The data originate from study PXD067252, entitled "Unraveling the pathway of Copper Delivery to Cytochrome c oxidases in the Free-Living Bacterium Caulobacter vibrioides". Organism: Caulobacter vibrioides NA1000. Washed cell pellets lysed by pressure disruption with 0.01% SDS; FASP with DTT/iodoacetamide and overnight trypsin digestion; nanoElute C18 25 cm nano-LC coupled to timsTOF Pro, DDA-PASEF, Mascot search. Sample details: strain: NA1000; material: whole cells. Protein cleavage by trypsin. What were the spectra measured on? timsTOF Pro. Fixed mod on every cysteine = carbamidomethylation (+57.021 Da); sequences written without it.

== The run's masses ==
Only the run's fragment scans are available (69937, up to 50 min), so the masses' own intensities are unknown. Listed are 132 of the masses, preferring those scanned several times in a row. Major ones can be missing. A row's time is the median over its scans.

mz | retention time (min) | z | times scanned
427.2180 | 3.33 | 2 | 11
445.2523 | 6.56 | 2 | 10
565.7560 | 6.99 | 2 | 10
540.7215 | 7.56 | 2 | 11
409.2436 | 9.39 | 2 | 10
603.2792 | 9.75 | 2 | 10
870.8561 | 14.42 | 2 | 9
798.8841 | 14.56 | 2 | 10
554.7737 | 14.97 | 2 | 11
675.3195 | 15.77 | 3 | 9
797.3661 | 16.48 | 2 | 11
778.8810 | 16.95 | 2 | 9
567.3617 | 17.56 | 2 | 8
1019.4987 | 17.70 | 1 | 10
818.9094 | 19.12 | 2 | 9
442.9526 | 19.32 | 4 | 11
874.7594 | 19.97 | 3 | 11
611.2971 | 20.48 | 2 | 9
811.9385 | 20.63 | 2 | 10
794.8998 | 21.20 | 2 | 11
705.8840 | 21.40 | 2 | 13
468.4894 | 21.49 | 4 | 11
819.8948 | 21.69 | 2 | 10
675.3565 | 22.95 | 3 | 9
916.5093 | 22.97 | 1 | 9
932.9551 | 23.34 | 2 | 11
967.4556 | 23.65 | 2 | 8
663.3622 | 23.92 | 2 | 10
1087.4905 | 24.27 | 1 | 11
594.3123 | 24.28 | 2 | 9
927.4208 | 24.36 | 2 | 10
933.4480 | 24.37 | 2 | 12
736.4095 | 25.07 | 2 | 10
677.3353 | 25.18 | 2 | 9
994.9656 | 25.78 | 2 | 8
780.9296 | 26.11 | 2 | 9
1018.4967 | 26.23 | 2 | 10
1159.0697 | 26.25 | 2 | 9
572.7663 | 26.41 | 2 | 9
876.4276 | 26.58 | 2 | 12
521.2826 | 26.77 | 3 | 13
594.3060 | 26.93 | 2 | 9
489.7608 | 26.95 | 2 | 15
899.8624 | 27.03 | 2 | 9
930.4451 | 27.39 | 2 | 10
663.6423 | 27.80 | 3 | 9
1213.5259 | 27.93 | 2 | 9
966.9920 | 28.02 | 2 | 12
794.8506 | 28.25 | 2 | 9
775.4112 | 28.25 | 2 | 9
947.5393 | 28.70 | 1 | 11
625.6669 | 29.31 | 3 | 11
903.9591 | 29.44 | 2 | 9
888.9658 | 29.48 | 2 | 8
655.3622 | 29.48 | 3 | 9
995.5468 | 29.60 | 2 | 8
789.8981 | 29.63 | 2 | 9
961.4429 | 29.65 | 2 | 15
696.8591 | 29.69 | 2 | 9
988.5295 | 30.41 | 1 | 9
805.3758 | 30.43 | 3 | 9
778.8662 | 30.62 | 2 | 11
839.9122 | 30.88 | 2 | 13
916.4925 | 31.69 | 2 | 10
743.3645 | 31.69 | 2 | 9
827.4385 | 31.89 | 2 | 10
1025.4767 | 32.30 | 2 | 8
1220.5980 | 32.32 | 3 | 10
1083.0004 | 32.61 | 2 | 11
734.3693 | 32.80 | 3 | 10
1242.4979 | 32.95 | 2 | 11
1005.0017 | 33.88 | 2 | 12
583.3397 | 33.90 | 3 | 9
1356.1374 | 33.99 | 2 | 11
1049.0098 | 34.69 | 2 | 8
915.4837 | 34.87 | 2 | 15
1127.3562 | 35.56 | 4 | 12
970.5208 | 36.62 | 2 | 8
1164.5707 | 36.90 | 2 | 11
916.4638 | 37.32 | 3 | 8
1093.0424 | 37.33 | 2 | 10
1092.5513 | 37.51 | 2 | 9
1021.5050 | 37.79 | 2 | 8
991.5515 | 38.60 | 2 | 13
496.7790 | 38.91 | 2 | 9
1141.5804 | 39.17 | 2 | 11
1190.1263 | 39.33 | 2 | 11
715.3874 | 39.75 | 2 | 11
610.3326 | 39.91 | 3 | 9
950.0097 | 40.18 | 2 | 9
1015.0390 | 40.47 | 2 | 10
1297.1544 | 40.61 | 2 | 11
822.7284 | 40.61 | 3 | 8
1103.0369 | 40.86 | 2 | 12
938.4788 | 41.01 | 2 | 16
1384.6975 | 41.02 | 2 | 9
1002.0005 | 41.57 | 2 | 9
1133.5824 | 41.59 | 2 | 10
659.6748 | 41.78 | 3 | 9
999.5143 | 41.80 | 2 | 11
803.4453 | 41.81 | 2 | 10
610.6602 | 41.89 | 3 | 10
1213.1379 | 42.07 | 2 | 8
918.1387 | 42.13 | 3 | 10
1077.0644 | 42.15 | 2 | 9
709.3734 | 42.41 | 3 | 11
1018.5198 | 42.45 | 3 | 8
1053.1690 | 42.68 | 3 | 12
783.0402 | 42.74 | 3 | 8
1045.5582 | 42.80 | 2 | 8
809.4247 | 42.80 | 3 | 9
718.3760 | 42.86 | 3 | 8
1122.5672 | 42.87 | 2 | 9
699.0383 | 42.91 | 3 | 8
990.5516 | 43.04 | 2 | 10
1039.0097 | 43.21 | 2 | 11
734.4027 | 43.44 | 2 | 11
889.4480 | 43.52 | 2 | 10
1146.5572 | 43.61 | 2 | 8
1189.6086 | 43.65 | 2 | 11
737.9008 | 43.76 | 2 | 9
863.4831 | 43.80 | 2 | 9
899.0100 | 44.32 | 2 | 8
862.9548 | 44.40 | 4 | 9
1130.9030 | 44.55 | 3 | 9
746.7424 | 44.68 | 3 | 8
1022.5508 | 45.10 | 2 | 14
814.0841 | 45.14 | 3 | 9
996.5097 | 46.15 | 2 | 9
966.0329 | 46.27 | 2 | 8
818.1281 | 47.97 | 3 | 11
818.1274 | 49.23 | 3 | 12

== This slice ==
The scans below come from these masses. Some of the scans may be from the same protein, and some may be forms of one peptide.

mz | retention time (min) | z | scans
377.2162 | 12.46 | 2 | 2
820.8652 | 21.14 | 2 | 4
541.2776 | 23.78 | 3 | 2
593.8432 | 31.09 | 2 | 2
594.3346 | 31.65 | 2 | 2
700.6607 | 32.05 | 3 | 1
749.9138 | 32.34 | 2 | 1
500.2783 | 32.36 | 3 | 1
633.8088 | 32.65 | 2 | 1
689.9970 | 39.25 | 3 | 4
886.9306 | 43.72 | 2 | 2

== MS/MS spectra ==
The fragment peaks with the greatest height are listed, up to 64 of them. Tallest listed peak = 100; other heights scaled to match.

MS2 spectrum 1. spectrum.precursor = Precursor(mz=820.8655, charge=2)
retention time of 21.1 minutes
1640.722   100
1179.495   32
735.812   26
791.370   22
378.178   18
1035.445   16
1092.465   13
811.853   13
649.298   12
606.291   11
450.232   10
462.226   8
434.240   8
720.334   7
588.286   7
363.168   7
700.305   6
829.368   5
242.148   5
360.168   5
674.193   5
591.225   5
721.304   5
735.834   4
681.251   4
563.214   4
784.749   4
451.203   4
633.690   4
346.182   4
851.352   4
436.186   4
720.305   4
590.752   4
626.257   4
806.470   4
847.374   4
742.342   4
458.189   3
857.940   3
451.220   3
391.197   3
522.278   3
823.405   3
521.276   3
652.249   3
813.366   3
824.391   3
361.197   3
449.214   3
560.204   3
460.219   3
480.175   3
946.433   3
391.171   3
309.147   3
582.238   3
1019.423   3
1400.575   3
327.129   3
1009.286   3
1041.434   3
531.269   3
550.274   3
Potential peptides: {"VAAGYSGN[+0.9840]EAAAEACAK": "98%"}
From: Acetoacetyl-CoA reductase (CCNA_00545, A0A0H3C629)
Peaks accounted for: b3 (242.148), y3-H2O (360.168), internal-AAGY (363.168), y3 (378.178), a5 (434.240), y4 (449.214), b5 (462.226), b7-H2O (588.286), b7 (606.291), y6 (649.298), y14++ (700.305), y7 (720.334), b8 (721.304), y15++ (735.812), y8 (791.370), prec-H2O++ (811.853), y10 (1035.445), y11 (1092.465), y12 (1179.495), prec (1640.722)

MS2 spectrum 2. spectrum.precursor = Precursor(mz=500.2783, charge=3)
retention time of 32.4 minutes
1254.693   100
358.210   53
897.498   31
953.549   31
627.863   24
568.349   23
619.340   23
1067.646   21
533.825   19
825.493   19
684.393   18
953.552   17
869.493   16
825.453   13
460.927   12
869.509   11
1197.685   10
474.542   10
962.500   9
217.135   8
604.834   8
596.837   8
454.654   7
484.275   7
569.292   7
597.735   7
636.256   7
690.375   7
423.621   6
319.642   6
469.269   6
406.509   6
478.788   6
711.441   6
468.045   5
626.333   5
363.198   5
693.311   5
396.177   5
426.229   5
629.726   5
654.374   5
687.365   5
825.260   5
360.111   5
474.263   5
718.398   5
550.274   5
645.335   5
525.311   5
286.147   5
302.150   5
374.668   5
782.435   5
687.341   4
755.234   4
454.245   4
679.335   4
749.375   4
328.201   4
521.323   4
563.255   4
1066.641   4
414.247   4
Potential peptides: {"MIGMIQTRPLPGGK": "99%"}
From: Lon endopeptidase-related protein (CCNA_00108, A0A0H3C586)
Peaks accounted for: a2 (217.135), b3 (302.150), y4 (358.210), y10-NH3++ (525.311), y10++ (533.825), y6 (568.349), y12-NH3++ (619.340), y12++ (627.863), y13++ (684.393), y8 (825.493), y9 (953.552), y10 (1066.641), y11 (1197.685), y12 (1254.693)

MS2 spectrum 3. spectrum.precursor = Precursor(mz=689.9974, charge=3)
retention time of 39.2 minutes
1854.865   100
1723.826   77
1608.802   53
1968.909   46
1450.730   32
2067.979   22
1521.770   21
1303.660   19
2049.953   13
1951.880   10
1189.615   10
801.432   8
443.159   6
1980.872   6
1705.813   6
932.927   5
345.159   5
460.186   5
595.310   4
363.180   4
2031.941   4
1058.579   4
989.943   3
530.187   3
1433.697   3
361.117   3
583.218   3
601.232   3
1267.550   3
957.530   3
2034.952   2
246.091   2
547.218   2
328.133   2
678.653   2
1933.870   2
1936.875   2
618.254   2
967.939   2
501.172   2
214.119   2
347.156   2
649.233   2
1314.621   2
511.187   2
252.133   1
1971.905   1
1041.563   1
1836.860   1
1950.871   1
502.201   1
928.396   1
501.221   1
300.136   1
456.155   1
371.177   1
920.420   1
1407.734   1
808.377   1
Potential peptides: {"VNMDSAFNMTRPVIEGMR": "99%"}
From: Acetoacetyl-CoA reductase (CCNA_00545, A0A0H3C629)
Peaks accounted for: b2 (214.119), internal-NM (246.091), b3-NH3 (328.133), b3 (345.159), internal-NMD (361.117), y3 (363.180), b4-NH3 (443.159), b4 (460.186), b5-NH3 (530.187), b5 (547.218), y10++ (595.310), b6-NH3 (601.232), b6 (618.254), y7 (801.432), y8 (957.530), y9 (1058.579), y10 (1189.615), b11 (1267.550), y11 (1303.660), y12-NH3 (1433.697), y12 (1450.730), y13 (1521.770), y14 (1608.802), b15 (1705.813), y15 (1723.826), y16-H2O (1836.860), y16 (1854.865), y17-NH3 (1951.880), y17 (1968.909), prec (2067.979)

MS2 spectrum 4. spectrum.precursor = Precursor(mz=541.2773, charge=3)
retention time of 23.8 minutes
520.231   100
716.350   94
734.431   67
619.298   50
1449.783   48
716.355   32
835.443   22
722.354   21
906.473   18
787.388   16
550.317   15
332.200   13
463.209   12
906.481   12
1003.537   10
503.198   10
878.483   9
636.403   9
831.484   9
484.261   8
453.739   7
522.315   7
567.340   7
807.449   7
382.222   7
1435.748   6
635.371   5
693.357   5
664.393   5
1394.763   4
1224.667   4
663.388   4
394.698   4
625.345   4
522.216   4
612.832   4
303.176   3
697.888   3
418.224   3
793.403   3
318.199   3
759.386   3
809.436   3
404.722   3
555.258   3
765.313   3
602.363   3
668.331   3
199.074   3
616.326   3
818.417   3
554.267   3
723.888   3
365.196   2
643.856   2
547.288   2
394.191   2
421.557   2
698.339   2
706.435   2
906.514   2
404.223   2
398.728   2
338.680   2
Potential peptides: {"GDPQRPALAPVGCAGR": "99%"}
From: Lon endopeptidase-related protein (CCNA_00108, A0A0H3C586)
Peaks accounted for: y3 (303.176), internal-PQR (382.222), y8++ (394.191), b8++ (418.224), b9++ (453.739), y4 (463.209), y5-NH3 (503.198), y5 (520.231), b5 (554.267), y12++ (612.832), y6 (619.298), y7 (716.350), b7 (722.354), y8 (787.388), a8 (807.449), b8-NH3 (818.417), b8 (835.443), a9 (878.483), b9 (906.481), b10 (1003.537), y12 (1224.667), y14 (1449.783)

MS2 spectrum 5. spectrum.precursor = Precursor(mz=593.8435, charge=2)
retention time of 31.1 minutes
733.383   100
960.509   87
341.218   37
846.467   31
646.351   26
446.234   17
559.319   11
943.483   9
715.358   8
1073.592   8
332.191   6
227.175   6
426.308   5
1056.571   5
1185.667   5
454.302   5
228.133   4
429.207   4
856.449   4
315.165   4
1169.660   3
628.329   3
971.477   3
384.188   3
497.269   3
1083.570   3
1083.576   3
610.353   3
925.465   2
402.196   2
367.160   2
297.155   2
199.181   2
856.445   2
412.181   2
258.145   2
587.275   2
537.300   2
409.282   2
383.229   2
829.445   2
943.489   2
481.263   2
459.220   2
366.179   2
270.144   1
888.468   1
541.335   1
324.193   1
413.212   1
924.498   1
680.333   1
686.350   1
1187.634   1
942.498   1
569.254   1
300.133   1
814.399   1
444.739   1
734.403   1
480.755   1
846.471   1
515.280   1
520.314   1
Potential peptides: {"IINISSINGQK": "99%"}
From: Acetoacetyl-CoA reductase (CCNA_00545, A0A0H3C629)
Peaks accounted for: a2 (199.181), b2 (227.175), internal-IN (228.133), y2-NH3 (258.145), y3-NH3 (315.165), b3-NH3 (324.193), y3 (332.191), b3 (341.218), internal-NISS (402.196), internal-INGQ (413.212), a4 (426.308), y4-NH3 (429.207), y4 (446.234), b4 (454.302), y9++ (480.755), y10++ (537.300), b5 (541.335), y5 (559.319), b6-H2O (610.353), y6 (646.351), y7 (733.383), y8-NH3 (829.445), y8 (846.467), y9-H2O (942.498), y9-NH3 (943.483), y9 (960.509), y10-NH3 (1056.571), y10 (1073.592)

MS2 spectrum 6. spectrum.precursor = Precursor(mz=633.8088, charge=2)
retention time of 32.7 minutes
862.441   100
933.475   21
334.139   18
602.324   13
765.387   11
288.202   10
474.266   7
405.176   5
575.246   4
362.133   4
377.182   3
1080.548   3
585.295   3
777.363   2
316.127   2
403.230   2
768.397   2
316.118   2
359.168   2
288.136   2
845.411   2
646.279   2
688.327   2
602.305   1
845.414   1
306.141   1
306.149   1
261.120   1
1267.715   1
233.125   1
Potential peptides: {"ADFAPYQADLR": "99%"}
From: Lon endopeptidase-related protein (CCNA_00108, A0A0H3C586)
Peaks accounted for: y2 (288.202), a3 (306.141), b3-H2O (316.127), b3 (334.139), a4 (377.182), y3 (403.230), b4 (405.176), y4 (474.266), internal-PYQAD (575.246), y5-NH3 (585.295), y5 (602.324), internal-PYQADL (688.327), y6 (765.387), y7-NH3 (845.414), y7 (862.441), y8 (933.475), y9 (1080.548)

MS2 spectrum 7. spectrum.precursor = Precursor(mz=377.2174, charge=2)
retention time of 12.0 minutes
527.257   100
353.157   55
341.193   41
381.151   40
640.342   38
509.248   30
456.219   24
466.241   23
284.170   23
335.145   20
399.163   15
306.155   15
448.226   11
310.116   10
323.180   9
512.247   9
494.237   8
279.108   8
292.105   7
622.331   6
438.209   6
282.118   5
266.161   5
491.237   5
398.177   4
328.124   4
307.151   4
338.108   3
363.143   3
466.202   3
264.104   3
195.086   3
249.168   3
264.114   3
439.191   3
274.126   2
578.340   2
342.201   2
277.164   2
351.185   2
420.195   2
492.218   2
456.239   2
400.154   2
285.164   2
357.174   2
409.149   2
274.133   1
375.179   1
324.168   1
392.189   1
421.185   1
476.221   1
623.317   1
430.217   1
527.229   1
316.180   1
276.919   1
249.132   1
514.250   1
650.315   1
Potential peptides: {"LIADGHK": "99%"}
From: Acetoacetyl-CoA reductase (CCNA_00545, A0A0H3C629)
Peaks accounted for: internal-GH (195.086), y2-H2O (266.161), y2 (284.170), internal-DGH (310.116), y3-H2O (323.180), y3-NH3 (324.168), y3 (341.193), internal-IADG (357.174), internal-ADGH (381.151), y4-H2O (438.209), y4-NH3 (439.191), y4 (456.219), y5-H2O (509.248), y5 (527.257), y6-H2O (622.331), y6-NH3 (623.317), y6 (640.342)

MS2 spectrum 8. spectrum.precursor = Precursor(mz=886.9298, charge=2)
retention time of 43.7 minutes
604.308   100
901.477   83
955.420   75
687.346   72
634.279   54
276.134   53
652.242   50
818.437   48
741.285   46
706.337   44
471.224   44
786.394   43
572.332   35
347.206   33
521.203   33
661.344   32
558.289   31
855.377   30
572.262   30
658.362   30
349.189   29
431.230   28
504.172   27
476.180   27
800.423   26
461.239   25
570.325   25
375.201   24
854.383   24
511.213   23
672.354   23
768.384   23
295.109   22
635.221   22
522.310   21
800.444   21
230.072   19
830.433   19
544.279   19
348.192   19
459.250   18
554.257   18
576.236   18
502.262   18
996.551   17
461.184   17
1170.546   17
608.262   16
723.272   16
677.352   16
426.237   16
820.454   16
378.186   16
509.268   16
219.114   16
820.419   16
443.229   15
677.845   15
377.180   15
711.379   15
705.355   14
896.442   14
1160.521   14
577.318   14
Potential peptides: {"AGFVTGATLTLN[+0.9840]GGQYMA": "85%"}
From: Acetoacetyl-CoA reductase (CCNA_00545, A0A0H3C629)
Peaks accounted for: b3 (276.134), a4 (347.206), internal-FVT (348.192), b4 (375.201), b7 (604.308), b8-H2O (687.346), b8 (705.355), y7 (741.285), b9-H2O (800.423), b9 (818.437), b10-H2O (901.477), y9 (955.420)

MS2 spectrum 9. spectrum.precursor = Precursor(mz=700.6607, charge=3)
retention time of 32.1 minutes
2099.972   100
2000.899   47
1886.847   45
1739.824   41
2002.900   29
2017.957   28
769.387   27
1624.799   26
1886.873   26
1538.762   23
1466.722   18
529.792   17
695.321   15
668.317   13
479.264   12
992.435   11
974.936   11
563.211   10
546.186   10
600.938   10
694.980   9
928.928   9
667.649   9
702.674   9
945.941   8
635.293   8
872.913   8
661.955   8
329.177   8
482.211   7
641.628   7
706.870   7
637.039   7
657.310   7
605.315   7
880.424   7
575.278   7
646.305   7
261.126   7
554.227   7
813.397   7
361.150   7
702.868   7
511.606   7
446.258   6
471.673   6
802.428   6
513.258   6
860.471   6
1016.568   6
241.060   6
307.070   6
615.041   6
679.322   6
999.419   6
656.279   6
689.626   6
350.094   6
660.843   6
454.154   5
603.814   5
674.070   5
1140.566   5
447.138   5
Potential peptides: {"VNM[+15.9949]DSAFNM[+15.9949]TRPVIEGMR": "98%"}
From: Acetoacetyl-CoA reductase (CCNA_00545, A0A0H3C629)
Peaks accounted for: b3 (361.150), y8++ (479.264), y9++ (529.792), b5-NH3 (546.186), b5 (563.211), y5 (605.315), prec-NH3+++ (694.980), y13++ (769.387), y17-NH3++ (992.435), y12 (1466.722), y14 (1624.799), y15 (1739.824), y16 (1886.847), y17 (2000.899), prec (2099.972)

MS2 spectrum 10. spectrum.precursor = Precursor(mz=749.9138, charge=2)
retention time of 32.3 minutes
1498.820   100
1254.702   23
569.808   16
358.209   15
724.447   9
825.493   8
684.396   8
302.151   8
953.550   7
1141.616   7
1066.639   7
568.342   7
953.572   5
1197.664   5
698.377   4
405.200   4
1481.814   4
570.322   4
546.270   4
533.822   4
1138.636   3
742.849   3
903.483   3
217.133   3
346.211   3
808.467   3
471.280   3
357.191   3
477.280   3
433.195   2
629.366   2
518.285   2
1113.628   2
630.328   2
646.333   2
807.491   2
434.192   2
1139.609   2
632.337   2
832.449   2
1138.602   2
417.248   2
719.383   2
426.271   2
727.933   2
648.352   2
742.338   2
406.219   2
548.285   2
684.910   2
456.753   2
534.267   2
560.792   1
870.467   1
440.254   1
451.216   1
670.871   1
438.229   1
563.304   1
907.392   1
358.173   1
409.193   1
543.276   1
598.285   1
Same neutral mass as scan 2, at another charge and at about the same time. Recurring here: that scan's y6, y8, y9, y10, y10++, y11, y12 and y13++.
Potential peptides: {"MIGMIQTRPLPGGK": "99%"}
From: Lon endopeptidase-related protein (CCNA_00108, A0A0H3C586)
Peaks accounted for: a2 (217.133), b3 (302.151), y4 (358.209), a4 (405.200), b4 (433.195), y9++ (477.280), a5 (518.285), y10++ (533.822), b5 (546.270), y6 (568.342), b12++ (648.352), y13++ (684.396), y7 (724.447), y8-H2O (807.491), y8-NH3 (808.467), y8 (825.493), y9 (953.550), y10 (1066.639), a10 (1113.628), b10 (1141.616), y11 (1197.664), y12 (1254.702), prec (1498.820)
Another precursor seems to contribute: AAGTPSLASLSQAGAAK [z=2] - y4 (346.211), y5 (417.248), y7 (632.337), y9 (832.449), y10 (903.483)

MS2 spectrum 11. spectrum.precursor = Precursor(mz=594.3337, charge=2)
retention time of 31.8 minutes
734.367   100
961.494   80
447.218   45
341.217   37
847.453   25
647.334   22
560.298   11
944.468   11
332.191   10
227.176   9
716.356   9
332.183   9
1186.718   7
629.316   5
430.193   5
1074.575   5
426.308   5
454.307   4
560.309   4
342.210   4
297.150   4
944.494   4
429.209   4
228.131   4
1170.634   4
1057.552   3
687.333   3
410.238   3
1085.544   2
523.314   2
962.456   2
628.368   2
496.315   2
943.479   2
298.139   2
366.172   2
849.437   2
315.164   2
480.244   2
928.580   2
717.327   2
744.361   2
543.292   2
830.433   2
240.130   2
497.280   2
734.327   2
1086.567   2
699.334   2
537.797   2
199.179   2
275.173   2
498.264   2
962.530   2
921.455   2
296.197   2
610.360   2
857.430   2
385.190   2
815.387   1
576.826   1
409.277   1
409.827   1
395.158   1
Against scan 5, the neutral mass is about 0.98 Da heavier. Shared peaks include scan 5's b2, b3, b4 and y3. Moved by the same mass: that scan's y4 to 447.218, y5 to 560.309, y6 to 647.334, y7 to 734.367, y8 to 847.453.
Potential peptides: {"IINISSIN[+0.9840]GQK": "99%"}
From: Acetoacetyl-CoA reductase (CCNA_00545, A0A0H3C629)
Peaks accounted for: a2 (199.179), b2 (227.176), y2 (275.173), y3-NH3 (315.164), y3 (332.191), b3 (341.217), a4 (426.308), y4-H2O (429.209), y4-NH3 (430.193), y4 (447.218), b4 (454.307), b5-H2O (523.314), y10++ (537.797), y5 (560.309), b6-H2O (610.360), b6 (628.368), y6-H2O (629.316), y6 (647.334), y7-H2O (716.356), y7-NH3 (717.327), y7 (734.367), y8-NH3 (830.433), y8 (847.453), y9-H2O (943.479), y9-NH3 (944.468), y9 (961.494), y10-NH3 (1057.552), y10 (1074.575)

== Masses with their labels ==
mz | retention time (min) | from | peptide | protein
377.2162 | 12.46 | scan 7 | LIADGHK | Acetoacetyl-CoA reductase (A0A0H3C629)
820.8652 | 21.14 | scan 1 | VAAGYSGN[+0.9840]EAAAEACAK | Acetoacetyl-CoA reductase (A0A0H3C629)
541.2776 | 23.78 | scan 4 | GDPQRPALAPVGCAGR | Lon endopeptidase-related protein (A0A0H3C586)
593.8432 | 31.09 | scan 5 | IINISSINGQK | Acetoacetyl-CoA reductase (A0A0H3C629)
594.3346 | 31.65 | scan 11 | IINISSIN[+0.9840]GQK | Acetoacetyl-CoA reductase (A0A0H3C629)
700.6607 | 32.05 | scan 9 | VNM[+15.9949]DSAFNM[+15.9949]TRPVIEGMR | Acetoacetyl-CoA reductase (A0A0H3C629)
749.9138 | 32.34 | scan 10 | MIGMIQTRPLPGGK | Lon endopeptidase-related protein (A0A0H3C586)
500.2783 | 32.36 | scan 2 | MIGMIQTRPLPGGK | Lon endopeptidase-related protein (A0A0H3C586)
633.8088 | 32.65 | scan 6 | ADFAPYQADLR | Lon endopeptidase-related protein (A0A0H3C586)
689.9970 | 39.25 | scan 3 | VNMDSAFNMTRPVIEGMR | Acetoacetyl-CoA reductase (A0A0H3C629)
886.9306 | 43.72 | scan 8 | AGFVTGATLTLN[+0.9840]GGQYMA | Acetoacetyl-CoA reductase (A0A0H3C629)

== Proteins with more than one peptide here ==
- Scans 1, 3, 5, 7, 8, 9 and 11: 5 peptides of Acetoacetyl-CoA reductase (CCNA_00545, A0A0H3C629). These scans cover residues 22-45, 105-122, 129-139 and 223-240 of its 240 residues.
- Scans 2, 4, 6 and 10: 3 peptides of Lon endopeptidase-related protein (CCNA_00108, A0A0H3C586). These scans cover residues 53-82 and 121-131 of its 225 residues.